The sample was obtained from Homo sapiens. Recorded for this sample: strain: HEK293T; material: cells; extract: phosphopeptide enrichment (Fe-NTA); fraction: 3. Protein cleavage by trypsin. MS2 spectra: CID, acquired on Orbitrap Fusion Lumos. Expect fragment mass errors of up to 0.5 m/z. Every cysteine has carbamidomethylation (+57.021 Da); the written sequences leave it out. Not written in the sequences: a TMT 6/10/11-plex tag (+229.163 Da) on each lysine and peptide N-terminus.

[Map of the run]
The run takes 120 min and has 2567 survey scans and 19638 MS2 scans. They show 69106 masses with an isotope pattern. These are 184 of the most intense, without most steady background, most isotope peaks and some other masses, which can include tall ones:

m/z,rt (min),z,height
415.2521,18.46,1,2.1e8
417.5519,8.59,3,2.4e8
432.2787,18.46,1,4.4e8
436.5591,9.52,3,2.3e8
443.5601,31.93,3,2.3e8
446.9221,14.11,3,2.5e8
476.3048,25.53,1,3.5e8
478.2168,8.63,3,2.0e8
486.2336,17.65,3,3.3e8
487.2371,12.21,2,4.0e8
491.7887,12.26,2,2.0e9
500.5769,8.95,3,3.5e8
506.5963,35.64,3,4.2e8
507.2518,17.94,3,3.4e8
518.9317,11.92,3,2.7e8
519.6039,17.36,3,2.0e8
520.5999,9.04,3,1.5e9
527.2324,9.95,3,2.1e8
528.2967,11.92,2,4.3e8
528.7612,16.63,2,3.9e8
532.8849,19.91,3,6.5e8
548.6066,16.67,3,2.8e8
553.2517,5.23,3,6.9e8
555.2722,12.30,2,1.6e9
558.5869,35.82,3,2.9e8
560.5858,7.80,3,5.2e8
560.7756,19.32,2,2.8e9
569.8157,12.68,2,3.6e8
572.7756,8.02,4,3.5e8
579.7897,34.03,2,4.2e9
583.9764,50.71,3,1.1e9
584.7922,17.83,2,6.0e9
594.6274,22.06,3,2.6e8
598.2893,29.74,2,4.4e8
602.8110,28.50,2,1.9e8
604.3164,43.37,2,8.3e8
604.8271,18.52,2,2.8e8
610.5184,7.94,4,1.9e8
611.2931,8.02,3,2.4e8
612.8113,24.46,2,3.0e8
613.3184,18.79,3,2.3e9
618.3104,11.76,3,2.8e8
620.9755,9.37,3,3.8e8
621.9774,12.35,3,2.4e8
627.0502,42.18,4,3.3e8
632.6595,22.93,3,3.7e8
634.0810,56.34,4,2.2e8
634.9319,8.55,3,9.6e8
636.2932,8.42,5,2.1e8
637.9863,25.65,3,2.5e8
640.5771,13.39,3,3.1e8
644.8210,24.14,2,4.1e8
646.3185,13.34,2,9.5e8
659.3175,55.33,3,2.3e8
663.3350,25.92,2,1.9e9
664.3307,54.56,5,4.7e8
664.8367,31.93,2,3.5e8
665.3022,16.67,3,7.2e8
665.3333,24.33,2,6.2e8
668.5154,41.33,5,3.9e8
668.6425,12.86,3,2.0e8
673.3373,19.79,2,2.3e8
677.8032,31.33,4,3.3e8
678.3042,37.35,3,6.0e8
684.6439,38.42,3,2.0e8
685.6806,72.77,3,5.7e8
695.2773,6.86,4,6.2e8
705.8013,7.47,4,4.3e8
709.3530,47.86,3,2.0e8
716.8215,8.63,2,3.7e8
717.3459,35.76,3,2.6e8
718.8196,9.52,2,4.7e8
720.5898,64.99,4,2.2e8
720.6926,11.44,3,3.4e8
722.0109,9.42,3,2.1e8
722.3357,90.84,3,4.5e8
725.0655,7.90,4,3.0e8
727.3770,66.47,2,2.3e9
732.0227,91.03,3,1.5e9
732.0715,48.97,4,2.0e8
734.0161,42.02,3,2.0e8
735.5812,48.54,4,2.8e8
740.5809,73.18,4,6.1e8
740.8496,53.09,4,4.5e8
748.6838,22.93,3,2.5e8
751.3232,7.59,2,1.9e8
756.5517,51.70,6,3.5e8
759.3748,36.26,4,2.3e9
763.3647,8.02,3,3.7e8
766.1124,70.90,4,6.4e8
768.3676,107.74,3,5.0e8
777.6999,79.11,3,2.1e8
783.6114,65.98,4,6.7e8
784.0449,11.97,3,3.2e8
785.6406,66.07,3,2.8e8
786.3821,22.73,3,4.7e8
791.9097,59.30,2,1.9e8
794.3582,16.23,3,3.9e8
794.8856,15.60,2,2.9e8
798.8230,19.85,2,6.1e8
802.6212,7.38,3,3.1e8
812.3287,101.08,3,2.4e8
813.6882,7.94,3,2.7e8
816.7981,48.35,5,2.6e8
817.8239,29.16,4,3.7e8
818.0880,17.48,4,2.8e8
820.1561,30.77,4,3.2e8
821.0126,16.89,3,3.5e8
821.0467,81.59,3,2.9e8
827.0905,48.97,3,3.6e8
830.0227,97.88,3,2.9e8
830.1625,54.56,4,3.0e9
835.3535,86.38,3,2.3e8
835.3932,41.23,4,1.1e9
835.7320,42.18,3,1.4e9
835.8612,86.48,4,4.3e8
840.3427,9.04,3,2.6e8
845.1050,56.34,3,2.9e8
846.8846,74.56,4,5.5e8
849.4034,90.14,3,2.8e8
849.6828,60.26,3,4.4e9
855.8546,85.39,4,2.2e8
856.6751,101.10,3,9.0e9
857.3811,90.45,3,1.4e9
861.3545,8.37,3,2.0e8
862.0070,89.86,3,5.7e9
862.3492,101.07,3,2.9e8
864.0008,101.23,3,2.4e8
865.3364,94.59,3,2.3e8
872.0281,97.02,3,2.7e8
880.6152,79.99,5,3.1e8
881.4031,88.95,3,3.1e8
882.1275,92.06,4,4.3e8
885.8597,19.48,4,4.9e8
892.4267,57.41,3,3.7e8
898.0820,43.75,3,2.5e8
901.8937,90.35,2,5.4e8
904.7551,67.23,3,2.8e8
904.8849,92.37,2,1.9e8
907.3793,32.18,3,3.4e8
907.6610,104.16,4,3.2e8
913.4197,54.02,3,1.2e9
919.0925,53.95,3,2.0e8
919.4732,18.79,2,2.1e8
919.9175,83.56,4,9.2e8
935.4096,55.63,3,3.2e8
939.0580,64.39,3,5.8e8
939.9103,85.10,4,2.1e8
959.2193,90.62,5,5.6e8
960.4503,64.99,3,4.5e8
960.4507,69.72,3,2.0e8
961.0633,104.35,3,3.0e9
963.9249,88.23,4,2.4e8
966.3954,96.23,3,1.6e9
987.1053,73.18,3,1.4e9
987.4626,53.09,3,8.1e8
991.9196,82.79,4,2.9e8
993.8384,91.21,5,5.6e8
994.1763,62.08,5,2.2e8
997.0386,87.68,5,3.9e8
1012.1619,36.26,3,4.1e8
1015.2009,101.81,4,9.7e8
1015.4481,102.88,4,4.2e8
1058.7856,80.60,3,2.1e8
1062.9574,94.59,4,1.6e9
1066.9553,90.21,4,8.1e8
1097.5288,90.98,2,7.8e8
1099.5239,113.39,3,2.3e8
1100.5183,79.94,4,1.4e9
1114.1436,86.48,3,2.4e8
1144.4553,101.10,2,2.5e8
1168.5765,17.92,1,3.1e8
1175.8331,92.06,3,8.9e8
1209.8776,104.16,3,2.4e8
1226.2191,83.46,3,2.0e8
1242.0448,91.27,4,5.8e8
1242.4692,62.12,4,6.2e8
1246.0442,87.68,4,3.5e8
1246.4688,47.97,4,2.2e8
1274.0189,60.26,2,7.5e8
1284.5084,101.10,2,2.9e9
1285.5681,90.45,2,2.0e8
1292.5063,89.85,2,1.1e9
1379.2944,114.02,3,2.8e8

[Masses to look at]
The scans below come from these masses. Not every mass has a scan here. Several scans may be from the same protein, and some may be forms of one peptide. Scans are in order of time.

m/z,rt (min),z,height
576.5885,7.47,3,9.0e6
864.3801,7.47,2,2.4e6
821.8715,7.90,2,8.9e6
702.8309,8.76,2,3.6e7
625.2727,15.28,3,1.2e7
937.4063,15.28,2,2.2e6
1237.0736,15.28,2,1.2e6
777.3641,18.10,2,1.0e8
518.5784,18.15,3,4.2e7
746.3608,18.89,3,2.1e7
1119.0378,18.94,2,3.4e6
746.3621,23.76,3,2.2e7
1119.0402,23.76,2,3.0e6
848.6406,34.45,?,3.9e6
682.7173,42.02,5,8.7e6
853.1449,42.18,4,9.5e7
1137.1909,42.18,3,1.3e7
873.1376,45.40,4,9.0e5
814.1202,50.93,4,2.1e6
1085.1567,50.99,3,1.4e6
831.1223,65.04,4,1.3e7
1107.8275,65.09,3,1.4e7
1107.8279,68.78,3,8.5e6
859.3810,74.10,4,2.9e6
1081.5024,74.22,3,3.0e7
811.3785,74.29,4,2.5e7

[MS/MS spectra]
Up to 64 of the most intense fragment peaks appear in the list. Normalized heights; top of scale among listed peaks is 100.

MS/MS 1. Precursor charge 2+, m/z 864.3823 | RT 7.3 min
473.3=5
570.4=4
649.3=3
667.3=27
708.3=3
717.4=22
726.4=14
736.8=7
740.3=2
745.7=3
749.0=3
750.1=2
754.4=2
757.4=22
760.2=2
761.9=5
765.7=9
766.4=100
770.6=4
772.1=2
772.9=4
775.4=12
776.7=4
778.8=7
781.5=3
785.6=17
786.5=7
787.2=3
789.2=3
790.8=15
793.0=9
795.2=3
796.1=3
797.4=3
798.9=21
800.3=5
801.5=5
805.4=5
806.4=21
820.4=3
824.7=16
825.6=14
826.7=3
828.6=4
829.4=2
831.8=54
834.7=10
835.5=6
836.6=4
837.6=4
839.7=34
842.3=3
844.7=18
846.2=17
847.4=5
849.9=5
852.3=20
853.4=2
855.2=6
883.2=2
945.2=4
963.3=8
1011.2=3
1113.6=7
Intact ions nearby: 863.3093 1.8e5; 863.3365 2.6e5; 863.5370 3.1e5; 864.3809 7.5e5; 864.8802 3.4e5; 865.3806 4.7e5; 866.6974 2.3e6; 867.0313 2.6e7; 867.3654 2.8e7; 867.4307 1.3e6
Interpretation: SRS[Phospho]SS[Phospho]S[Phospho]PPPK, 0.10; or S[Phospho]RSSS[Phospho]S[Phospho]PPPK, 0.10; or S[Phospho]RS[Phospho]SSS[Phospho]PPPK, 0.05; or SRSS[Phospho]S[Phospho]S[Phospho]PPPK, 0.05
Protein: Serine/arginine repetitive matrix protein 2 (SRRM2, Q9UQ35), if the peptide is right
Fragment annotation under the best match: 570.4 -> y(3), 667.3 -> y(4), 963.3 -> b(6)-H3PO4

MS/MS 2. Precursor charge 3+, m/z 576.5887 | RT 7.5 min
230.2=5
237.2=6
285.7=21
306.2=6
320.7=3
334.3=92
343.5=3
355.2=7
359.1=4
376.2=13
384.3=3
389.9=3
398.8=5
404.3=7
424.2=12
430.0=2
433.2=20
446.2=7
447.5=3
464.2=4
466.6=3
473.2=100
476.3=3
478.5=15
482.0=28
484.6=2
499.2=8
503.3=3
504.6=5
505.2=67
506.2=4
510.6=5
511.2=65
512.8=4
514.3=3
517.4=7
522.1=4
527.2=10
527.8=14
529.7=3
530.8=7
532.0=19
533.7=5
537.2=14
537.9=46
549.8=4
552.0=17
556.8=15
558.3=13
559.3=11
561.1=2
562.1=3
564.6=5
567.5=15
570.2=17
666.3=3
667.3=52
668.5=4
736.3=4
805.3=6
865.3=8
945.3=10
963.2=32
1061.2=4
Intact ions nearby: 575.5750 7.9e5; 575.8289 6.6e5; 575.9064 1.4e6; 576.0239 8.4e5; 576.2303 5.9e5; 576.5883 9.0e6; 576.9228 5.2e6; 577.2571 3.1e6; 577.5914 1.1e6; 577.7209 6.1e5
Interpretation: S[Phospho]RSS[Phospho]SS[Phospho]PPPK, 0.55; or S[Phospho]RS[Phospho]SSS[Phospho]PPPK, 0.25; or SRS[Phospho]S[Phospho]SS[Phospho]PPPK, 0.10
Protein: Serine/arginine repetitive matrix protein 2 (SRRM2, Q9UQ35)
Fragment annotation under the best match: 285.7 -> y(3)^2+, 334.3 -> y(4)^2+, 355.2 -> b(4)-H3PO4^2+, 359.1 -> y(1)-NH3, 376.2 -> y(1), 398.8 -> b(5)-H3PO4^2+, 473.2 -> y(2), 482.0 -> b(6)-H3PO4^2+, 530.8 -> b(7)-H3PO4^2+, 570.2 -> y(3), 666.3 -> y(9)^2+, 667.3 -> y(4), 668.5 -> y(4) iso1, 963.2 -> b(6)-H3PO4, 1061.2 -> b(6)

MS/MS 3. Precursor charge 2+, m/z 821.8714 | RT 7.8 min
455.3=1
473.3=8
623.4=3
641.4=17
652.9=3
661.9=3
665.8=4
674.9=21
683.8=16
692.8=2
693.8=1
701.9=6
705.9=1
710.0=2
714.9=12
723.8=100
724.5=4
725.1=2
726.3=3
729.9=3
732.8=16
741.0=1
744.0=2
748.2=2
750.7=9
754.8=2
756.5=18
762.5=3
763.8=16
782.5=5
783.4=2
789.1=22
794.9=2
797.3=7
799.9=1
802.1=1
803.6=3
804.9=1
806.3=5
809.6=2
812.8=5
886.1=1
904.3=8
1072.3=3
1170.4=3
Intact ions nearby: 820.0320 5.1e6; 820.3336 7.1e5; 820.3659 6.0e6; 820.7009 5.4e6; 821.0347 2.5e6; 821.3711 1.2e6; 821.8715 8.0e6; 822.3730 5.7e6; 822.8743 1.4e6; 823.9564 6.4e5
Interpretation: S[Phospho]RS[Phospho]TT[Phospho]PAPK, 0.35; or S[Phospho]RST[Phospho]T[Phospho]PAPK, 0.25; or SRS[Phospho]T[Phospho]T[Phospho]PAPK, 0.25
Protein: Serine/arginine repetitive matrix protein 2 (SRRM2, Q9UQ35)
Fragment annotation under the best match: 473.3 -> y(2), 623.4 -> y(4)-H2O, 641.4 -> y(4), 724.5 -> y(5)-H3PO4, 812.8 -> precursor-H2O^2+, 904.3 -> b(5)-H3PO4, 1170.4 -> b(7)

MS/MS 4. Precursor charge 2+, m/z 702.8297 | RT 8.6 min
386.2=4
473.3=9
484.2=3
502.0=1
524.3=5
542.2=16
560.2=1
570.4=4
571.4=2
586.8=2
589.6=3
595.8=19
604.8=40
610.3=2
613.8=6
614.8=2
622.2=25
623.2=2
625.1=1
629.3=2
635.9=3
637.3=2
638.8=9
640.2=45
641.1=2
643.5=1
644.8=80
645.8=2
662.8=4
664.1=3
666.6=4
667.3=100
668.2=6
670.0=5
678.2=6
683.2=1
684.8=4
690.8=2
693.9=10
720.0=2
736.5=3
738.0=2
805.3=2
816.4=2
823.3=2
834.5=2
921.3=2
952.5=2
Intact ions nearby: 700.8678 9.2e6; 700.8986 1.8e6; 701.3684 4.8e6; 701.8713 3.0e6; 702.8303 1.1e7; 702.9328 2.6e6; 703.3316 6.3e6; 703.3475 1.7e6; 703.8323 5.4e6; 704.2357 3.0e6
Interpretation: S[Phospho]SSS[Phospho]PPPK, 0.60; or SS[Phospho]SS[Phospho]PPPK, 0.35
Protein: Serine/arginine repetitive matrix protein 2 (SRRM2, Q9UQ35)
Fragment annotation under the best match: 386.2 -> b(2)-H3PO4, 473.3 -> y(2) or b(3)-H3PO4, 484.2 -> b(2), 570.4 -> y(3), 640.2 -> b(4)-H3PO4, 641.1 -> b(4)-H3PO4 iso1, 667.3 -> y(4), 668.2 -> y(4) iso1, 693.9 -> precursor-H2O^2+, 736.5 -> y(5)-H3PO4, 816.4 -> y(5)-H2O, 921.3 -> y(6)

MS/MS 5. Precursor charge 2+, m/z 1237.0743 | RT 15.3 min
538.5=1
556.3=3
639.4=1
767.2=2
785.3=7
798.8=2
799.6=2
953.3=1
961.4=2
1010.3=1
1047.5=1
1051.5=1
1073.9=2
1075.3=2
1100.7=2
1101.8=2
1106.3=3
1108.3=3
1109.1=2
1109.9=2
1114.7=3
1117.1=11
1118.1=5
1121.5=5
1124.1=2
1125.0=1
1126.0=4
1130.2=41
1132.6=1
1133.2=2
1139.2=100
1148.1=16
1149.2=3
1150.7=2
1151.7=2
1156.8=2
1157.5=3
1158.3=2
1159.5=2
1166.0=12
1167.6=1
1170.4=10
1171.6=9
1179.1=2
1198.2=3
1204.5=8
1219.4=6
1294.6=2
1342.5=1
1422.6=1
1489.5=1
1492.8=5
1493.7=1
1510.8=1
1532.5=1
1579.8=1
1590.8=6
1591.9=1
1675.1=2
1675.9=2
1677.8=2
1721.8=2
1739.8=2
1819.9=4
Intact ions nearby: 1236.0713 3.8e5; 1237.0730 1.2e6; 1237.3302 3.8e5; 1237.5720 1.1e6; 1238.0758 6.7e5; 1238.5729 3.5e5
Interpretation: QGS[Phospho]ITSPQANEQSVT[Phospho]PQRR, 0.35; or QGSITS[Phospho]PQANEQSVT[Phospho]PQRR, 0.25; or QGSIT[Phospho]SPQANEQSVT[Phospho]PQRR, 0.15; or QGS[Phospho]ITSPQANEQS[Phospho]VTPQRR, 0.05
Protein: Serine/arginine repetitive matrix protein 2 (SRRM2, Q9UQ35), if the peptide is right
Fragment annotation under the best match: 556.3 -> y(4), 639.4 -> y(5)-H3PO4, 785.3 -> b(6)-H3PO4, 1108.3 -> b(8), 1294.6 -> y(10), 1492.8 -> y(13)-H3PO4, 1579.8 -> y(14)-H3PO4, 1590.8 -> y(13), 1591.9 -> y(13) iso1, 1819.9 -> b(15)-H3PO4

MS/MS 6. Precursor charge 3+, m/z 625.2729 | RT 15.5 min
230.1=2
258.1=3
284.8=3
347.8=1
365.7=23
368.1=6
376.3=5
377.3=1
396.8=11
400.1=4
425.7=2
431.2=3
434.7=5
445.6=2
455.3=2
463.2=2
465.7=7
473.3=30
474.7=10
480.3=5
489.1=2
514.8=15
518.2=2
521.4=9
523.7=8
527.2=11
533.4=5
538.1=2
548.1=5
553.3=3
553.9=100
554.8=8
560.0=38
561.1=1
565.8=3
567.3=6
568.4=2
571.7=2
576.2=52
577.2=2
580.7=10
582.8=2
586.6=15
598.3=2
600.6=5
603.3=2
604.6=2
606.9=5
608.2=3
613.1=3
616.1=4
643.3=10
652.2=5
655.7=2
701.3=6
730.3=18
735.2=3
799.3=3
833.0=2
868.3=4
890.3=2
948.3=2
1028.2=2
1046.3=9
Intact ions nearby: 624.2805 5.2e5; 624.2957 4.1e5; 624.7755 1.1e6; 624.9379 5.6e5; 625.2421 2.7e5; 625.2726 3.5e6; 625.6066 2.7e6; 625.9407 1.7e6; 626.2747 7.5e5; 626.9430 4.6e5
Interpretation: RS[Phospho]LS[Phospho]GSS[Phospho]PCPK, 0.85; or RS[Phospho]LS[Phospho]GS[Phospho]SPCPK, 0.10
Protein: Serine/arginine repetitive matrix protein 2 (SRRM2, Q9UQ35)
Fragment annotation under the best match: 284.8 -> b(3)-H3PO4^2+, 365.7 -> y(4)^2+, 368.1 -> b(4)-H3PO4^2+, 376.3 -> y(1), 377.3 -> y(1) iso1, 396.8 -> b(5)-H3PO4^2+, 400.1 -> y(5)-H3PO4^2+, 473.3 -> y(2), 521.4 -> y(7)^2+, 523.7 -> b(7)-H3PO4^2+, 553.3 -> b(2), 730.3 -> y(4), 1046.3 -> b(7)-H3PO4

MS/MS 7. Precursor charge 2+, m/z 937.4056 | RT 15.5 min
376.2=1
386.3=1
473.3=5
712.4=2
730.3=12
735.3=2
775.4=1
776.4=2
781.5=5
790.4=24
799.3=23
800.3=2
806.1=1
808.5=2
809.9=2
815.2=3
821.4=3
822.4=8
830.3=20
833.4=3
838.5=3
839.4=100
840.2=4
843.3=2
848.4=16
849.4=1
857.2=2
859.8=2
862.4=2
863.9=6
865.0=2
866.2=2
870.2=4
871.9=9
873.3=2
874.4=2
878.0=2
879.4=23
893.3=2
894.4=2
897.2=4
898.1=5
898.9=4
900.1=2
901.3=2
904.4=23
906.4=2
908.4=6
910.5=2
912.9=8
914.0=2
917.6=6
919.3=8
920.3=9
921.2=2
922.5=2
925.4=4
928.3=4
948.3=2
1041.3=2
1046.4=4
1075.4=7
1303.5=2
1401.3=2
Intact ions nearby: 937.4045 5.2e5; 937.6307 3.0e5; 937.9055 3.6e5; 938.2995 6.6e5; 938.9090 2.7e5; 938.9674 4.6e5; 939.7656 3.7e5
Interpretation: RS[Phospho]LS[Phospho]GSS[Phospho]PCPK, 0.90; or RS[Phospho]LSGS[Phospho]S[Phospho]PCPK, 0.05
Protein: Serine/arginine repetitive matrix protein 2 (SRRM2, Q9UQ35)
Fragment annotation under the best match: 473.3 -> y(2), 730.3 -> y(4), 735.3 -> b(4)-H3PO4, 799.3 -> y(5)-H3PO4, 800.3 -> y(5)-H3PO4 iso1, 815.2 -> b(4)-H2O, 833.4 -> b(4), 873.3 -> b(5)-NH3, 879.4 -> b(6)-H3PO4 or y(5)-H2O, 1046.4 -> b(7)-H3PO4, 1401.3 -> b(9)

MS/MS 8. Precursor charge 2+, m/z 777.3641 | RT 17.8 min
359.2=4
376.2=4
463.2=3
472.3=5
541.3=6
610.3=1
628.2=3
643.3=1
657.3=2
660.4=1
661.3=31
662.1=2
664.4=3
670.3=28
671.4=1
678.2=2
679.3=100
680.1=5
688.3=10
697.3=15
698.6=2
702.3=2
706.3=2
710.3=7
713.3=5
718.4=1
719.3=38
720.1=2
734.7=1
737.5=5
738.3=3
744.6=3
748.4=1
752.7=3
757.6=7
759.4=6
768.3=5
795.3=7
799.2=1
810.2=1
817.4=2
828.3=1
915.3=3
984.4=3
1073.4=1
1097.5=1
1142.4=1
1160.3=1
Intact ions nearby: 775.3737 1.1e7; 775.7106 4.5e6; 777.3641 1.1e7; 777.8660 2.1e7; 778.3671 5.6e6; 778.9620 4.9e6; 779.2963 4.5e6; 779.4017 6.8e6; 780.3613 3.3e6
Interpretation: EIS[Phospho]SS[Phospho]PTSK, 0.85; or EISS[Phospho]S[Phospho]PTSK, 0.10
Protein: Serine/arginine repetitive matrix protein 2 (SRRM2, Q9UQ35)
Fragment annotation under the best match: 376.2 -> y(1), 463.2 -> y(2), 472.3 -> b(2), 541.3 -> b(3)-H3PO4, 628.2 -> b(4)-H3PO4, 661.3 -> y(4), 662.1 -> y(4) iso1, 768.3 -> precursor-H2O^2+, 795.3 -> b(5)-H3PO4, 817.4 -> y(6)-H3PO4, 915.3 -> y(6), 984.4 -> y(7)-H3PO4, 1073.4 -> b(7)-H2O, 1097.5 -> y(8)-H3PO4

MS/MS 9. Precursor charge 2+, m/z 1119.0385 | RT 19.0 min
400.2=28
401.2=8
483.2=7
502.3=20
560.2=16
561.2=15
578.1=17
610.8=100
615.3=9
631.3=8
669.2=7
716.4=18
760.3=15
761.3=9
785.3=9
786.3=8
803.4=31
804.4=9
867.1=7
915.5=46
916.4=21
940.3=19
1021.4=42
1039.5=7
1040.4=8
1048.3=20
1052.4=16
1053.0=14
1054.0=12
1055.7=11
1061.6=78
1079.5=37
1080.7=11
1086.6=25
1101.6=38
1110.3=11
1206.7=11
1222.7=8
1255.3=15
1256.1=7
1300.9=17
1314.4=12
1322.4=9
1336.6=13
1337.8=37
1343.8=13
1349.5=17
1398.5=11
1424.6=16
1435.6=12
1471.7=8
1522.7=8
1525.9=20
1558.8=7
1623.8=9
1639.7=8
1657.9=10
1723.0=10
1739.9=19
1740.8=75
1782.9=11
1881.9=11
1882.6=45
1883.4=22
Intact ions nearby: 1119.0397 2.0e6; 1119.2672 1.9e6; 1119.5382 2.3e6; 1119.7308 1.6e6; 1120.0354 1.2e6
Interpretation: QGSITSPQANEQSVT[Phospho]PQR, 0.90; or QGSITSPQANEQS[Phospho]VTPQR, 0.05
Protein: Serine/arginine repetitive matrix protein 2 (SRRM2, Q9UQ35)
Fragment annotation under the best match: 400.2 -> y(3), 401.2 -> y(3) iso1, 483.2 -> y(4)-H3PO4, 502.3 -> b(3), 615.3 -> b(4), 716.4 -> b(5), 785.3 -> b(6)-H2O, 803.4 -> b(6), 804.4 -> b(6) iso1, 1040.4 -> y(9)-H3PO4, 1110.3 -> precursor-H2O^2+, 1336.6 -> y(12)-H3PO4, 1337.8 -> y(11), 1639.7 -> b(14)-NH3, 1739.9 -> b(15)-H3PO4

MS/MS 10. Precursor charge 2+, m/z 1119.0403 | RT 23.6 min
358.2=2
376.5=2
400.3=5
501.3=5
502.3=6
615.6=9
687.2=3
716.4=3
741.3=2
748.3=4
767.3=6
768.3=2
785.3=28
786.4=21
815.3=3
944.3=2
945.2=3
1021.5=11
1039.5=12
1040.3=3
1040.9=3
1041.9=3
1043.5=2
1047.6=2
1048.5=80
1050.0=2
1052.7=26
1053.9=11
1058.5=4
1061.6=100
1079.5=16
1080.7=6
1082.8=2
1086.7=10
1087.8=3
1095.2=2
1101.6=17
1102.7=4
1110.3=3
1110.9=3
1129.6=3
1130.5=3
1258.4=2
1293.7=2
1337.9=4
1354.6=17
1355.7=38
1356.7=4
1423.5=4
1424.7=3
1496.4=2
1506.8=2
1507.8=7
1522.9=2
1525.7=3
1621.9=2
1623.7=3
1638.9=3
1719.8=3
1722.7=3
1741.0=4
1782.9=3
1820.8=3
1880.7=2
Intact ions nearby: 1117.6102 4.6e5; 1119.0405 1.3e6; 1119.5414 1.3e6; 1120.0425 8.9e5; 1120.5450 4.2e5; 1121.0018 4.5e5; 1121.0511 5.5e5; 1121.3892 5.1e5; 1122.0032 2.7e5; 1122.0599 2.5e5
Same precursor as scan 9, but 5 min later. A modification may sit on another residue here, which would move the fragments between the two sites. Recurring here: that scan's b(3), b(4), b(5) and y(3).
Interpretation: QGSITS[Phospho]PQANEQSVTPQR, 0.98
Protein: Serine/arginine repetitive matrix protein 2 (SRRM2, Q9UQ35)
Fragment annotation: 358.2 -> b(1), 400.3 -> y(3), 501.3 -> y(4), 502.3 -> b(3), 615.6 -> b(4), 687.2 -> y(6), 716.4 -> b(5), 785.3 -> b(6)-H3PO4, 815.3 -> y(7), 1058.5 -> y(9), 1110.3 -> precursor-H2O^2+, 1129.6 -> y(10), 1293.7 -> b(10), 1354.6 -> y(12), 1638.9 -> b(14)-H3PO4, 1719.8 -> b(14)-NH3, 1820.8 -> b(15)-NH3

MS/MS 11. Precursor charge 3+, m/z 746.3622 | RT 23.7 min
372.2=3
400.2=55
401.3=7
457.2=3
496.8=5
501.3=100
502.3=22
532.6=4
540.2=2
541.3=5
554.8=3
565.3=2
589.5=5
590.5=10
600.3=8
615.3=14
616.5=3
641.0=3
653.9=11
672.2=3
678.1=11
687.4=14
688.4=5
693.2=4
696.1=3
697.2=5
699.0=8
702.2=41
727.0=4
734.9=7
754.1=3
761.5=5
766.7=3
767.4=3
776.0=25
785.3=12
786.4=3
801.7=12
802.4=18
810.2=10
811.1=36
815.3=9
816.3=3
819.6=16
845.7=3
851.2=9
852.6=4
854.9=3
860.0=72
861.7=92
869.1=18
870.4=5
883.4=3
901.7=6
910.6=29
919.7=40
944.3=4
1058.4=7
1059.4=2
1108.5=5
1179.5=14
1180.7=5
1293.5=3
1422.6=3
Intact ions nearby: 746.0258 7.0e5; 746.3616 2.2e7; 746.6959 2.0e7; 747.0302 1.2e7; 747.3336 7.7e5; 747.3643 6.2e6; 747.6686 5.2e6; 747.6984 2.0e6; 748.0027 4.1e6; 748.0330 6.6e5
The same neutral mass as scan 10, in a different charge state and at about the same time. The peaks in common include scan 10's b(4), b(10), y(3), y(4), y(6), y(7) and y(9).
Interpretation: QGSITS[Phospho]PQANEQSVTPQR, 0.90; or QGSIT[Phospho]SPQANEQSVTPQR, 0.05
Protein: Serine/arginine repetitive matrix protein 2 (SRRM2, Q9UQ35)
Fragment annotation under the best match: 400.2 -> y(3), 401.3 -> y(3) iso1, 501.3 -> y(4), 541.3 -> b(9)-H3PO4^2+, 565.3 -> y(10)^2+, 590.5 -> b(9)^2+, 600.3 -> y(5), 615.3 -> b(4), 616.5 -> b(4) iso1, 678.1 -> y(12)^2+, 687.4 -> y(6), 727.0 -> b(12)-H3PO4^2+, 761.5 -> y(13)^2+, 776.0 -> b(12)^2+, 785.3 -> b(6)-H3PO4, 786.4 -> b(6)-H3PO4 iso1, 815.3 -> y(7), 816.3 -> y(7) iso1, 819.6 -> b(13)^2+ or y(15)-H3PO4^2+, 869.1 -> b(14)^2+, 870.4 -> b(15)-H3PO4^2+, 883.4 -> b(6), 910.6 -> b(15)-H2O^2+, 919.7 -> b(15)^2+, 944.3 -> y(8), 1058.4 -> y(9), 1059.4 -> y(9) iso1, 1108.5 -> b(8), 1179.5 -> b(9), 1180.7 -> b(9) iso1, 1293.5 -> b(10), 1422.6 -> b(11)

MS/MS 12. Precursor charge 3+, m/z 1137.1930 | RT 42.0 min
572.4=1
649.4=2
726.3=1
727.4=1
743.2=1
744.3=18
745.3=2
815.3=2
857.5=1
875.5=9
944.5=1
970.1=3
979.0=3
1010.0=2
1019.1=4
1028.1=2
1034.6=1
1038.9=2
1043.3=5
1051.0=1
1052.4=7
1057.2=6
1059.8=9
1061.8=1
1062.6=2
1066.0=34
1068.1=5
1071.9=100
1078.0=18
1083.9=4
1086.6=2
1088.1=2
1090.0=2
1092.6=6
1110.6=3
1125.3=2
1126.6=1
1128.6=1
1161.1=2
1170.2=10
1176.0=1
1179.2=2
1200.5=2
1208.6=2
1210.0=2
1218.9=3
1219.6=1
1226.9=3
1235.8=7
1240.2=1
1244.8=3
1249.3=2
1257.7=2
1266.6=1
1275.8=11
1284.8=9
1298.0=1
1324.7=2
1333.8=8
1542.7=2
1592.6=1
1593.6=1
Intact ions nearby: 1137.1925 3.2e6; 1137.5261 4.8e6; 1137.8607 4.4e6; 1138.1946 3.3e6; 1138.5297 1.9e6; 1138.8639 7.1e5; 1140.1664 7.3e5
Interpretation: RGEGDAPFSEPGTTSTQRPS[Phospho]S[Phospho]PETATK, 0.20; or RGEGDAPFSEPGTTS[Phospho]TQRPSS[Phospho]PETATK, 0.20; or RGEGDAPFSEPGTTST[Phospho]QRPSS[Phospho]PETATK, 0.15; or RGEGDAPFSEPGT[Phospho]TSTQRPSS[Phospho]PETATK, 0.10
Protein: Serine/arginine repetitive matrix protein 2 (SRRM2, Q9UQ35), if the peptide is right
Fragment annotation under the best match: 744.3 -> b(5), 745.3 -> b(5) iso1, 875.5 -> y(6), 1019.1 -> y(17)-H3PO4^2+, 1052.4 -> b(18)^2+, 1059.8 -> b(8) or y(17)-NH3^2+, 1068.1 -> y(17)^2+, 1083.9 -> y(18)-H3PO4^2+, 1218.9 -> b(21)-H3PO4^2+, 1249.3 -> y(21)-H3PO4^2+, 1257.7 -> b(10)-H2O, 1275.8 -> b(10), 1284.8 -> y(22)-H3PO4^2+, 1324.7 -> y(22)-H2O^2+, 1333.8 -> y(22)^2+

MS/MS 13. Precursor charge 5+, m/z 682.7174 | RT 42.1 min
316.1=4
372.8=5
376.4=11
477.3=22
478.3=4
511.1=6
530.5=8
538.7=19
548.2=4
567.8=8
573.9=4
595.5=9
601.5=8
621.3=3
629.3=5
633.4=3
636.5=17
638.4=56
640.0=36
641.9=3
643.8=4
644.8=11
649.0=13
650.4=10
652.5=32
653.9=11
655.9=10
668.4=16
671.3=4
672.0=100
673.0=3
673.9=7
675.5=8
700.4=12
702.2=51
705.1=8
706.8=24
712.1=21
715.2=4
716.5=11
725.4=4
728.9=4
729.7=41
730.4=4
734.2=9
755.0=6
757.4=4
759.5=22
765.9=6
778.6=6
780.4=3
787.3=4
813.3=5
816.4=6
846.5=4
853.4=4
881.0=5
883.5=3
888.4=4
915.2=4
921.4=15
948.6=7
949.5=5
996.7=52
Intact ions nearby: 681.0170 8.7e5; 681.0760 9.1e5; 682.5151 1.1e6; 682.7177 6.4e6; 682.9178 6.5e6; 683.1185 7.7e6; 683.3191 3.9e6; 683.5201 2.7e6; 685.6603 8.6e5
Interpretation: RGEGDAPFSEPGTTSTQRPS[Phospho]S[Phospho]PETATK, 0.35; or RGEGDAPFSEPGTTS[Phospho]TQRPSS[Phospho]PETATK, 0.25; or RGEGDAPFSEPGTTST[Phospho]QRPSS[Phospho]PETATK, 0.10; or RGEGDAPFSEPGTTSTQRPSS[Phospho]PET[Phospho]ATK, 0.10
Protein: Serine/arginine repetitive matrix protein 2 (SRRM2, Q9UQ35), if the peptide is right
Fragment annotation under the best match: 376.4 -> y(1), 477.3 -> y(2), 478.3 -> y(2) iso1, 548.2 -> y(3), 629.3 -> b(4), 638.4 -> b(10)^2+, 653.9 -> y(9)^2+, 702.2 -> b(18)^3+, 765.9 -> b(13)^2+, 816.4 -> b(14)^2+, 921.4 -> b(23)^3+

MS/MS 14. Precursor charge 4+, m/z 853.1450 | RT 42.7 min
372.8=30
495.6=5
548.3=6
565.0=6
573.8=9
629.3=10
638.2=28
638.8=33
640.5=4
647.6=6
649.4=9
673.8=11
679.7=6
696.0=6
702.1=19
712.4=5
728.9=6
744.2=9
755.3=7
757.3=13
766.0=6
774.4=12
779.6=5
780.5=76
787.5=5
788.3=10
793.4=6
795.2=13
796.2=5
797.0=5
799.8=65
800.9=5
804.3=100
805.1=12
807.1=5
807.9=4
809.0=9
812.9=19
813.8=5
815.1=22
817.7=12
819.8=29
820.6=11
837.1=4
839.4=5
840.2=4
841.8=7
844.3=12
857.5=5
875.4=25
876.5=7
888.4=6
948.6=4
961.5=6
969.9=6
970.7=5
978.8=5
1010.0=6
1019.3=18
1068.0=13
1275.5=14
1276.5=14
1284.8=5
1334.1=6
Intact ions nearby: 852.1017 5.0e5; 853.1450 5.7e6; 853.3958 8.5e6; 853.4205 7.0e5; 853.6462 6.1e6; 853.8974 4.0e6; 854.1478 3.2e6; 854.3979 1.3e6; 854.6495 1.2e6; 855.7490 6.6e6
Interpretation: RGEGDAPFSEPGTT[Phospho]STQRPSS[Phospho]PETATK, 0.35; or RGEGDAPFSEPGTTS[Phospho]TQRPSS[Phospho]PETATK, 0.20; or RGEGDAPFSEPGTTSTQRPS[Phospho]S[Phospho]PETATK, 0.10; or RGEGDAPFSEPGT[Phospho]TSTQRPSS[Phospho]PETATK, 0.05
Protein: Serine/arginine repetitive matrix protein 2 (SRRM2, Q9UQ35), if the peptide is right
Fragment annotation under the best match: 372.8 -> b(5)^2+, 548.3 -> y(3), 573.8 -> b(9)^2+, 629.3 -> b(4), 638.8 -> b(10)^2+, 649.4 -> y(4), 744.2 -> b(5), 766.0 -> b(13)^2+, 815.1 -> b(6), 875.4 -> y(6), 876.5 -> y(6) iso1, 1019.3 -> y(16)^2+ or y(17)-H3PO4^2+, 1068.0 -> y(17)^2+, 1275.5 -> b(10)

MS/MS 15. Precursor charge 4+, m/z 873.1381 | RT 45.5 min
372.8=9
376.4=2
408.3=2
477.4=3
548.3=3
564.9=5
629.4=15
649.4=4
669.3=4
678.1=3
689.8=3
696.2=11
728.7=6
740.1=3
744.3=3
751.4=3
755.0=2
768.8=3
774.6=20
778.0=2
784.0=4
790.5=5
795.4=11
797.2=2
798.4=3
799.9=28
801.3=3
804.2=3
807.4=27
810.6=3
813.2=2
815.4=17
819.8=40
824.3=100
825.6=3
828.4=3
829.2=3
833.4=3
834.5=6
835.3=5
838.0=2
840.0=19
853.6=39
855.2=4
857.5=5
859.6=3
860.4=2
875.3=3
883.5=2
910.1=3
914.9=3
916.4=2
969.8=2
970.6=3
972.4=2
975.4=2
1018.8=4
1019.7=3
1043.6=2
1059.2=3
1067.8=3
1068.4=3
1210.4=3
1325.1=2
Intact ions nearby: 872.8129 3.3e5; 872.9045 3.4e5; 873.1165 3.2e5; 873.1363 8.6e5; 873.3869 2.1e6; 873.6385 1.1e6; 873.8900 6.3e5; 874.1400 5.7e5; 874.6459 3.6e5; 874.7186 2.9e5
Interpretation: RGEGDAPFS[Phospho]EPGTTSTQRPS[Phospho]S[Phospho]PETATK, 0.70; or RGEGDAPFS[Phospho]EPGTTS[Phospho]TQRPSS[Phospho]PETATK, 0.05
Protein: Serine/arginine repetitive matrix protein 2 (SRRM2, Q9UQ35), if the peptide is right
Fragment annotation under the best match: 372.8 -> b(5)^2+, 477.4 -> y(2), 548.3 -> y(3), 564.9 -> b(9)-H3PO4^2+, 629.4 -> b(10)-H3PO4^2+ or b(4), 649.4 -> y(4), 696.2 -> b(18)-H3PO4^3+, 744.3 -> b(5), 807.4 -> b(14)-H3PO4^2+, 815.4 -> b(6), 840.0 -> b(21)-H3PO4^3+, 857.5 -> y(6)-H2O, 1043.6 -> b(18)-H3PO4^2+

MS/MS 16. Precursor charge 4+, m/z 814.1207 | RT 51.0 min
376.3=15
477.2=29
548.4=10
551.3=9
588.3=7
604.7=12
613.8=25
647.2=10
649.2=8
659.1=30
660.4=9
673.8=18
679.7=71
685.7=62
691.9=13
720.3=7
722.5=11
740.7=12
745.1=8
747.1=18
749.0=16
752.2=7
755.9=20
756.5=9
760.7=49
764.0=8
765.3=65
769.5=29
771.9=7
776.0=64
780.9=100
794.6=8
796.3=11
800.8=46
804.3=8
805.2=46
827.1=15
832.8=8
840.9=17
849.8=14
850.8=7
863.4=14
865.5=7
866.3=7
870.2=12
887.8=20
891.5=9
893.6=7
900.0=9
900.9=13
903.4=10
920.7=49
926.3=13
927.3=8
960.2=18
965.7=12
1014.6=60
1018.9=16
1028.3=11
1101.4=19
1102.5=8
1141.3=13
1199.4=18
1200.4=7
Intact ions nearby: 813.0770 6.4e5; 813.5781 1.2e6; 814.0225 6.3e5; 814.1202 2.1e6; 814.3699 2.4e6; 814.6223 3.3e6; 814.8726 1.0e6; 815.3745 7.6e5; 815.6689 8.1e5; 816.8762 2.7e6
Interpretation: GEGDAPFS[Phospho]EPGTTSTQRPSS[Phospho]PETATK, 0.55; or GEGDAPFS[Phospho]EPGTTSTQRPS[Phospho]SPETATK, 0.10; or GEGDAPFSEPGTTS[Phospho]TQRPSS[Phospho]PETATK, 0.05; or GEGDAPFSEPGTT[Phospho]STQRPSS[Phospho]PETATK, 0.05
Protein: Serine/arginine repetitive matrix protein 2 (SRRM2, Q9UQ35), if the peptide is right
Fragment annotation under the best match: 376.3 -> y(1), 477.2 -> y(2), 548.4 -> y(3), 588.3 -> b(4), 613.8 -> y(9)^2+, 649.2 -> y(4), 659.1 -> b(5), 685.7 -> y(17)^3+, 691.9 -> y(10)^2+, 755.9 -> y(11)^2+, 769.5 -> b(13)-H2O^2+, 800.8 -> y(13)-H3PO4^2+ or y(20)-H3PO4^3+, 849.8 -> y(13)^2+, 863.4 -> b(15)-H2O^2+, 900.9 -> y(14)^2+, 903.4 -> b(7), 965.7 -> b(17)-H3PO4^2+, 1014.6 -> b(17)^2+, 1028.3 -> y(17)^2+, 1101.4 -> b(9)-H3PO4, 1102.5 -> b(9)-H3PO4 iso1, 1141.3 -> b(20)-H3PO4^2+, 1199.4 -> b(9)

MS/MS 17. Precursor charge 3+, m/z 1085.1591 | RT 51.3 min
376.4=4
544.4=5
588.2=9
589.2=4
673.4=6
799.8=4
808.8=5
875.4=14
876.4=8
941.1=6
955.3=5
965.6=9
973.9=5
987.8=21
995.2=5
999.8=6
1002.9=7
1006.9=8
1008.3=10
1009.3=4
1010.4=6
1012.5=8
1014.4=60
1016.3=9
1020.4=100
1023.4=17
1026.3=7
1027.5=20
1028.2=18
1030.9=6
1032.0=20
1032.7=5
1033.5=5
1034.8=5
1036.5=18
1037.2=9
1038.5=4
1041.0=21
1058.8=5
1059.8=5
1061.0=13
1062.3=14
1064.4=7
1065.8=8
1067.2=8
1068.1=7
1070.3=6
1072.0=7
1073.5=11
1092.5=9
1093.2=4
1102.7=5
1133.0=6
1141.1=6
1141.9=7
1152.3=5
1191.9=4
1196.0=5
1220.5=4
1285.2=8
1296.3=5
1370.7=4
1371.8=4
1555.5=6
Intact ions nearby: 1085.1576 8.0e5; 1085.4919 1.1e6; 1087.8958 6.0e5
Interpretation: GEGDAPFS[Phospho]EPGTTSTQRPSS[Phospho]PETATK, 0.55; or GEGDAPFSEPGTTS[Phospho]TQRPSS[Phospho]PETATK, 0.10; or GEGDAPFSEPGT[Phospho]TSTQRPSS[Phospho]PETATK, 0.05; or GEGDAPFSEPGTT[Phospho]STQRPSS[Phospho]PETATK, 0.05
Protein: Serine/arginine repetitive matrix protein 2 (SRRM2, Q9UQ35), if the peptide is right
Fragment annotation under the best match: 376.4 -> y(1), 588.2 -> b(4), 589.2 -> b(4) iso1, 875.4 -> y(6), 876.4 -> y(6) iso1, 965.6 -> b(17)-H3PO4^2+, 1014.4 -> b(17)^2+, 1028.2 -> y(17)^2+, 1070.3 -> b(8), 1092.5 -> y(18)^2+, 1141.1 -> b(20)-H3PO4^2+, 1370.7 -> y(24)-H3PO4^2+, 1555.5 -> b(13)

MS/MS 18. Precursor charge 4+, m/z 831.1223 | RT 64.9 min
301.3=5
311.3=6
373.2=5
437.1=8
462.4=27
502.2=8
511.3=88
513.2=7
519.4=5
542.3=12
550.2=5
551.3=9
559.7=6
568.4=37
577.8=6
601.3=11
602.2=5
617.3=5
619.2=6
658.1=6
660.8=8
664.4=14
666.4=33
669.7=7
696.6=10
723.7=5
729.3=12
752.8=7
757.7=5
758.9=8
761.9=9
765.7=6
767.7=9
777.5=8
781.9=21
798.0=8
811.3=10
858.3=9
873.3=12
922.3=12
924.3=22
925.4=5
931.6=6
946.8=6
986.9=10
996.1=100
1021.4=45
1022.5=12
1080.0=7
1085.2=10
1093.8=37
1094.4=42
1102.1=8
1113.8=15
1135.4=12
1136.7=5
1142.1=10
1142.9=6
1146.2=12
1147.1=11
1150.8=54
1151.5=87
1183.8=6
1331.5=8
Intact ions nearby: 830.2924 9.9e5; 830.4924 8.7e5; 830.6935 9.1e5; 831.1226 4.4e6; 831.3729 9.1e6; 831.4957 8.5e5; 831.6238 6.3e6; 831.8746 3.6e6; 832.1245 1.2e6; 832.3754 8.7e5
Interpretation: HGGS[Phospho]PQPLATT[Phospho]PLSQEPVNPPSEAS[Phospho]PTR, 0.50; or HGGS[Phospho]PQPLAT[Phospho]TPLSQEPVNPPSEAS[Phospho]PTR, 0.25; or HGGS[Phospho]PQPLATTPLS[Phospho]QEPVNPPSEAS[Phospho]PTR, 0.10
Protein: Serine/arginine repetitive matrix protein 2 (SRRM2, Q9UQ35)
Fragment annotation under the best match: 373.2 -> y(3), 437.1 -> b(6)^2+ or b(7)-H3PO4^2+, 462.4 -> y(9)-H3PO4^2+ or y(8)^2+, 511.3 -> y(9)^2+, 513.2 -> y(5)-H3PO4, 519.4 -> y(10)-H3PO4^2+, 542.3 -> b(8)^2+, 550.2 -> b(4)-H3PO4, 568.4 -> y(10)^2+, 577.8 -> b(9)^2+, 617.3 -> y(12)-H3PO4^2+, 666.4 -> y(12)^2+, 669.7 -> b(11)-H3PO4^2+, 729.3 -> y(7)-H3PO4, 858.3 -> b(14)-H2O^2+, 873.3 -> b(6), 922.3 -> b(15)-H2O^2+, 924.3 -> y(8), 925.4 -> y(8) iso1, 931.6 -> b(15)^2+, 946.8 -> b(16)-H3PO4^2+, 986.9 -> b(16)-H2O^2+, 996.1 -> b(16)^2+, 1021.4 -> y(9), 1022.5 -> y(9) iso1, 1094.4 -> b(18)^2+, 1102.1 -> b(19)-H3PO4^2+, 1135.4 -> y(10), 1142.1 -> b(19)-H2O^2+, 1151.5 -> b(19)^2+, 1331.5 -> y(12)

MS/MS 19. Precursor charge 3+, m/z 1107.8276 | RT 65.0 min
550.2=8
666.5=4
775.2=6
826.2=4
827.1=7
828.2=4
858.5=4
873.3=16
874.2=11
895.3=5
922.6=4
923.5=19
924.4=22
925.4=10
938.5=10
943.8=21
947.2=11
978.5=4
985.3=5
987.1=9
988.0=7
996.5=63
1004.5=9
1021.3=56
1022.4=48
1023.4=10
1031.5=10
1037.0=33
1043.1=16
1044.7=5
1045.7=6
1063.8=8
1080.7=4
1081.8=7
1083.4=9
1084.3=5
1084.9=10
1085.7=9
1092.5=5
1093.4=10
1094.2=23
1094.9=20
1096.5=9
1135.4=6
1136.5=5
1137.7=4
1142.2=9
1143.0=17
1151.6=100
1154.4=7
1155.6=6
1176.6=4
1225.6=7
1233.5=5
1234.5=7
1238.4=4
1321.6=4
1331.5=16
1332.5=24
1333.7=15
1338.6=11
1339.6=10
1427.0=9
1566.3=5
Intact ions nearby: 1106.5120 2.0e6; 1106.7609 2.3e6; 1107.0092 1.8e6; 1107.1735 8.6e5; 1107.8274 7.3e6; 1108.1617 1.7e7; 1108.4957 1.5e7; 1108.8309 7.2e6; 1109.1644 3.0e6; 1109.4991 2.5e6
Interpretation: HGGS[Phospho]PQPLATT[Phospho]PLSQEPVNPPSEAS[Phospho]PTR, 0.50; or HGGS[Phospho]PQPLAT[Phospho]TPLSQEPVNPPSEAS[Phospho]PTR, 0.10; or HGGS[Phospho]PQPLATTPLS[Phospho]QEPVNPPSEAS[Phospho]PTR, 0.10; or HGGS[Phospho]PQPLATT[Phospho]PLSQEPVNPPS[Phospho]EASPTR, 0.05
Protein: Serine/arginine repetitive matrix protein 2 (SRRM2, Q9UQ35), if the peptide is right
Fragment annotation under the best match: 550.2 -> b(4)-H3PO4, 826.2 -> y(8)-H3PO4, 827.1 -> y(7), 828.2 -> y(7) iso1, 873.3 -> b(6), 874.2 -> b(6) iso1, 923.5 -> y(9)-H3PO4, 924.4 -> y(8), 925.4 -> y(8) iso1, 943.8 -> y(17)^2+, 947.2 -> b(16)-H3PO4^2+, 987.1 -> b(16)-H2O^2+, 1021.3 -> y(9), 1083.4 -> b(8), 1084.3 -> b(8) iso1, 1084.9 -> y(19)^2+ or b(18)-H2O^2+, 1094.2 -> b(18)^2+, 1135.4 -> y(10), 1142.2 -> b(19)-H2O^2+, 1154.4 -> b(9), 1155.6 -> b(9) iso1, 1233.5 -> y(12)-H3PO4, 1234.5 -> y(11), 1238.4 -> b(10)-NH3, 1331.5 -> y(12), 1338.6 -> b(11)-H3PO4, 1339.6 -> b(11)-H3PO4 iso1

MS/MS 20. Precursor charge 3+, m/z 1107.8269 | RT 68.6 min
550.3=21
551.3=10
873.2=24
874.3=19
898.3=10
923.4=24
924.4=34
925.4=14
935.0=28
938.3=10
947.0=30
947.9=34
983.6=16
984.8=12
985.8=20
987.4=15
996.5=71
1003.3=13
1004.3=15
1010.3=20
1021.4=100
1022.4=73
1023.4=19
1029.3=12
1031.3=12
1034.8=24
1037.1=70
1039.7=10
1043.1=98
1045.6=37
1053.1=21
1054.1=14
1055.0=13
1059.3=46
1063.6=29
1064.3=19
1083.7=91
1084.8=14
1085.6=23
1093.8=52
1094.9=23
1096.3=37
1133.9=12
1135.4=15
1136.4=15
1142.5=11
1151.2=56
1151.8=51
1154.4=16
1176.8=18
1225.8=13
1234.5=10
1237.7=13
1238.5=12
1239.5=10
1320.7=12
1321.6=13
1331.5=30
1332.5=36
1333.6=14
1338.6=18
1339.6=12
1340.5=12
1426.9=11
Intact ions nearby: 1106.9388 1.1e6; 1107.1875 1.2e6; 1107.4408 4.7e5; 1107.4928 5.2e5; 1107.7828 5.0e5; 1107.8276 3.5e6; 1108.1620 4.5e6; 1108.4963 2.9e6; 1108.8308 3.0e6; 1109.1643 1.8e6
Interpretation: HGGS[Phospho]PQPLATT[Phospho]PLSQEPVNPPSEAS[Phospho]PTR, 0.35; or HGGS[Phospho]PQPLATTPLS[Phospho]QEPVNPPSEAS[Phospho]PTR, 0.20; or HGGS[Phospho]PQPLAT[Phospho]TPLSQEPVNPPSEAS[Phospho]PTR, 0.05
Protein: Serine/arginine repetitive matrix protein 2 (SRRM2, Q9UQ35), if the peptide is right
Fragment annotation under the best match: 550.3 -> b(4)-H3PO4, 873.2 -> b(6), 923.4 -> y(9)-H3PO4, 924.4 -> y(8), 925.4 -> y(8) iso1, 947.0 -> b(16)-H3PO4^2+, 1003.3 -> y(9)-H2O, 1004.3 -> y(9)-NH3, 1021.4 -> y(9), 1022.4 -> y(9) iso1, 1093.8 -> b(18)^2+, 1135.4 -> y(10), 1151.2 -> b(19)^2+, 1154.4 -> b(9), 1176.8 -> y(21)^2+, 1234.5 -> y(11), 1331.5 -> y(12), 1338.6 -> b(11)-H3PO4, 1339.6 -> b(11)-H3PO4 iso1

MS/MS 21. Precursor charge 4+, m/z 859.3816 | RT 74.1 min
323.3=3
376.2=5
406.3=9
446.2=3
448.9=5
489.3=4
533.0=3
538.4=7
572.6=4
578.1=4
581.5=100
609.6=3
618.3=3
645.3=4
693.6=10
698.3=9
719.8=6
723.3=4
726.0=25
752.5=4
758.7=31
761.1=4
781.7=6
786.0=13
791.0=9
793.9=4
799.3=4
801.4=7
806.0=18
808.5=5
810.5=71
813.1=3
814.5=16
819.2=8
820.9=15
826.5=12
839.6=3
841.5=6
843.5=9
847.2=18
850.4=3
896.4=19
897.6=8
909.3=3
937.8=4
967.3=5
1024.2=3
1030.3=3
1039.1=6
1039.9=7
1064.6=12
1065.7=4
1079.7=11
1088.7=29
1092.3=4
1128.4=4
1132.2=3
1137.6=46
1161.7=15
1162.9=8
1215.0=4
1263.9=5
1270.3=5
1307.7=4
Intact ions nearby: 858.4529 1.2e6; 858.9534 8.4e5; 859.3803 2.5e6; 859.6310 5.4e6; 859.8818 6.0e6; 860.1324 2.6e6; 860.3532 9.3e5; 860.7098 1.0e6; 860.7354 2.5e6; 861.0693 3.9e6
Interpretation: SATRPS[Phospho]PS[Phospho]PERS[Phospho]S[Phospho]TGPEPPAPTPLLAER, 0.50; or SATRPS[Phospho]PS[Phospho]PERSS[Phospho]T[Phospho]GPEPPAPTPLLAER, 0.20; or SATRPS[Phospho]PS[Phospho]PERS[Phospho]ST[Phospho]GPEPPAPTPLLAER, 0.20
Protein: Serine/arginine repetitive matrix protein 2 (SRRM2, Q9UQ35)
Fragment annotation under the best match: 323.3 -> b(4)^2+, 406.3 -> b(6)-H3PO4^2+, 489.3 -> b(3), 538.4 -> b(8)-H3PO4^2+, 581.5 -> y(11)^2+, 645.3 -> b(4), 698.3 -> y(6), 726.0 -> b(17)-H3PO4^3+, 758.7 -> b(17)^3+ or b(18)-H3PO4^3+, 791.0 -> b(18)^3+ or b(19)-H3PO4^3+, 799.3 -> y(7), 810.5 -> y(21)^3+, 814.5 -> b(20)-H3PO4^3+, 847.2 -> b(20)^3+, 896.4 -> y(8), 909.3 -> b(6), 1064.6 -> y(10), 1065.7 -> y(10) iso1, 1088.7 -> b(17)-H3PO4^2+, 1137.6 -> b(17)^2+, 1161.7 -> y(11)

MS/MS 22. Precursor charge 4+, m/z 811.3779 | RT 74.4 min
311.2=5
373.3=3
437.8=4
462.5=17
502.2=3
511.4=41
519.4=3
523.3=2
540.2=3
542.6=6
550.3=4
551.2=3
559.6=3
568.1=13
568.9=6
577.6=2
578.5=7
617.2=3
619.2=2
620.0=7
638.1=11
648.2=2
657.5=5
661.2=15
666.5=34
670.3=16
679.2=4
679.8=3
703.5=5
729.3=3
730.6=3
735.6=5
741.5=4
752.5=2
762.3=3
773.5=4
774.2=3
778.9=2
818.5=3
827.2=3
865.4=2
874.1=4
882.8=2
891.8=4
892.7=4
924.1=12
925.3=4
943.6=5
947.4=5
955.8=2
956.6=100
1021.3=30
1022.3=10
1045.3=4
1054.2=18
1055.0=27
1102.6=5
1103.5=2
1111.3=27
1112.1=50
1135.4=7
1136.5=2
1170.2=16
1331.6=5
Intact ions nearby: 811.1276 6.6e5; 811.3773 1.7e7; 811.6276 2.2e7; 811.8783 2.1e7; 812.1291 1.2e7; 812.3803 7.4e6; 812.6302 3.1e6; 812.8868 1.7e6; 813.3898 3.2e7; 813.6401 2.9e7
Interpretation: HGGS[Phospho]PQ[Deamidated]PLATTPLSQEPVNPPSEASPT[Phospho]R, 0.80
Protein: Serine/arginine repetitive matrix protein 2 (SRRM2, Q9UQ35), if the peptide is right
Fragment annotation: 462.5 -> y(9)-H3PO4^2+ or y(8)^2+, 511.4 -> y(9)^2+, 519.4 -> y(10)-H3PO4^2+, 540.2 -> y(4), 550.3 -> b(4)-H3PO4, 568.1 -> y(10)^2+, 617.2 -> y(12)-H3PO4^2+, 648.2 -> b(4), 666.5 -> y(12)^2+, 729.3 -> y(7)-H3PO4, 778.9 -> b(14)-H3PO4^2+, 827.2 -> y(7), 924.1 -> y(8), 925.3 -> y(8) iso1, 943.6 -> y(17)^2+, 956.6 -> b(16)^2+, 1021.3 -> y(9), 1022.3 -> y(9) iso1, 1054.2 -> b(18)^2+, 1111.3 -> b(20)-H3PO4^2+ or b(19)^2+, 1135.4 -> y(10), 1331.6 -> y(12)

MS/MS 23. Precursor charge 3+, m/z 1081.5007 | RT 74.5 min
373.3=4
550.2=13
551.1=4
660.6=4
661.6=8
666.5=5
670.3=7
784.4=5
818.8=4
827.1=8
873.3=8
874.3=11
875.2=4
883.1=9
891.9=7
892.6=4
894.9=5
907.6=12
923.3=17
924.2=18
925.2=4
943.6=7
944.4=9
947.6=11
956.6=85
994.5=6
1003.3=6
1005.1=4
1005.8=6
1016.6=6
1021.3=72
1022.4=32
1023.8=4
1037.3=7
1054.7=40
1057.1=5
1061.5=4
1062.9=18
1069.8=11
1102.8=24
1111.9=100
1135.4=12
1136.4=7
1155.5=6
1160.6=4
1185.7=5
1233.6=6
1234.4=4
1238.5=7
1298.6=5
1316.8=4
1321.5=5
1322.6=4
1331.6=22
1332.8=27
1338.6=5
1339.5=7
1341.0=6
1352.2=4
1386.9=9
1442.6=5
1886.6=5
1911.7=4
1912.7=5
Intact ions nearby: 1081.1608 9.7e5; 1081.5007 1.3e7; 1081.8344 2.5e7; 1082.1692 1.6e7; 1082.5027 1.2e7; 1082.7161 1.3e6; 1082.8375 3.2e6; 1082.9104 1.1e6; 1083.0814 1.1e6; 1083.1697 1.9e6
Interpretation: HGGS[Phospho]PQ[Deamidated]PLATTPLSQEPVNPPSEASPT[Phospho]R, 0.65; or HGGS[Phospho]PQPLATTPLSQ[Deamidated]EPVNPPSEASPT[Phospho]R, 0.25
Protein: Serine/arginine repetitive matrix protein 2 (SRRM2, Q9UQ35)
Fragment annotation under the best match: 550.2 -> b(4)-H3PO4, 551.1 -> b(4)-H3PO4 iso1, 784.4 -> b(13)^2+, 818.8 -> b(14)-H2O^2+, 827.1 -> y(7), 873.3 -> b(7)-H3PO4, 874.3 -> b(6), 875.2 -> b(6) iso1, 883.1 -> b(15)-H2O^2+, 891.9 -> b(15)^2+, 907.6 -> b(16)-H3PO4^2+, 923.3 -> y(9)-H3PO4, 924.2 -> y(8), 925.2 -> y(8) iso1, 943.6 -> y(17)^2+, 947.6 -> b(16)-H2O^2+, 956.6 -> b(16)^2+, 1003.3 -> y(9)-H2O, 1021.3 -> y(9), 1022.4 -> y(9) iso1, 1037.3 -> y(10)-H3PO4, 1054.7 -> b(18)^2+, 1062.9 -> b(19)-H3PO4^2+, 1102.8 -> b(19)-H2O^2+ or b(19)-NH3^2+, 1111.9 -> b(19)^2+, 1135.4 -> y(10), 1155.5 -> b(9), 1233.6 -> y(12)-H3PO4, 1238.5 -> b(10)-H2O, 1316.8 -> b(23)^2+, 1331.6 -> y(12), 1332.8 -> y(25)-H3PO4^2+, 1339.5 -> b(11)-H2O, 1352.2 -> b(24)^2+, 1386.9 -> b(25)-H2O^2+ or b(25)-NH3^2+, 1442.6 -> y(13)-H2O, 1911.7 -> b(16), 1912.7 -> b(16) iso1

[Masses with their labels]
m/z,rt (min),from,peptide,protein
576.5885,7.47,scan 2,S[Phospho]RSS[Phospho]SS[Phospho]PPPK (site uncertain),SRRM2
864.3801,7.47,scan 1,SRS[Phospho]SS[Phospho]S[Phospho]PPPK (only a guess),"SRRM2, if the peptide is right"
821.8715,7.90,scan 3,S[Phospho]RS[Phospho]TT[Phospho]PAPK (site uncertain),SRRM2
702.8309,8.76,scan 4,S[Phospho]SSS[Phospho]PPPK (site uncertain),SRRM2
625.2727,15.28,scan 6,RS[Phospho]LS[Phospho]GSS[Phospho]PCPK (site uncertain),SRRM2
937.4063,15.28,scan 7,RS[Phospho]LS[Phospho]GSS[Phospho]PCPK (site uncertain),SRRM2
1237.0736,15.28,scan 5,QGS[Phospho]ITSPQANEQSVT[Phospho]PQRR (only a guess),"SRRM2, if the peptide is right"
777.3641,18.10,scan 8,EIS[Phospho]SS[Phospho]PTSK (site uncertain),SRRM2
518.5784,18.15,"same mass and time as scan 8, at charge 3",EIS[Phospho]SS[Phospho]PTSK (site uncertain),SRRM2
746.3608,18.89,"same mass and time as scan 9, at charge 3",QGSITSPQANEQSVT[Phospho]PQR (site uncertain),SRRM2
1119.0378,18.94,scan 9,QGSITSPQANEQSVT[Phospho]PQR (site uncertain),SRRM2
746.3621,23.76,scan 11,QGSITS[Phospho]PQANEQSVTPQR (site uncertain),SRRM2
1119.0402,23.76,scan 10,QGSITS[Phospho]PQANEQSVTPQR,SRRM2
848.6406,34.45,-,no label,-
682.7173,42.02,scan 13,RGEGDAPFSEPGTTSTQRPS[Phospho]S[Phospho]PETATK (only a guess),"SRRM2, if the peptide is right"
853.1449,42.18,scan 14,RGEGDAPFSEPGTT[Phospho]STQRPSS[Phospho]PETATK (only a guess),"SRRM2, if the peptide is right"
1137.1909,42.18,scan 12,RGEGDAPFSEPGTTSTQRPS[Phospho]S[Phospho]PETATK (only a guess),"SRRM2, if the peptide is right"
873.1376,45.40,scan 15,RGEGDAPFS[Phospho]EPGTTSTQRPS[Phospho]S[Phospho]PETATK (uncertain),"SRRM2, if the peptide is right"
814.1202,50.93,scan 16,GEGDAPFS[Phospho]EPGTTSTQRPSS[Phospho]PETATK (uncertain),"SRRM2, if the peptide is right"
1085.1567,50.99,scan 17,GEGDAPFS[Phospho]EPGTTSTQRPSS[Phospho]PETATK (uncertain),"SRRM2, if the peptide is right"
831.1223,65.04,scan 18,HGGS[Phospho]PQPLATT[Phospho]PLSQEPVNPPSEAS[Phospho]PTR (site uncertain),SRRM2
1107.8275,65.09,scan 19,HGGS[Phospho]PQPLATT[Phospho]PLSQEPVNPPSEAS[Phospho]PTR (uncertain),"SRRM2, if the peptide is right"
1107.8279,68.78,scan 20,HGGS[Phospho]PQPLATT[Phospho]PLSQEPVNPPSEAS[Phospho]PTR (only a guess),"SRRM2, if the peptide is right"
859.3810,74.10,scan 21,SATRPS[Phospho]PS[Phospho]PERS[Phospho]S[Phospho]TGPEPPAPTPLLAER (site uncertain),SRRM2
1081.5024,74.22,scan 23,HGGS[Phospho]PQ[Deamidated]PLATTPLSQEPVNPPSEASPT[Phospho]R (uncertain),SRRM2
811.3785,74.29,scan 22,HGGS[Phospho]PQ[Deamidated]PLATTPLSQEPVNPPSEASPT[Phospho]R (uncertain),"SRRM2, if the peptide is right"

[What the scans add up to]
- Scans 2, 3, 4, 6, 7, 8, 9, 10, 11, 18, 21 and 23: 8 peptides of Serine/arginine repetitive matrix protein 2 (SRRM2, Q9UQ35). These scans cover residues 248-256, 346-401, 452-460, 777-787, 815-824 and 852-869 of its 2752 residues. Scans 1, 5, 12, 13, 14, 15, 16, 17, 19, 20 and 22 may belong here too.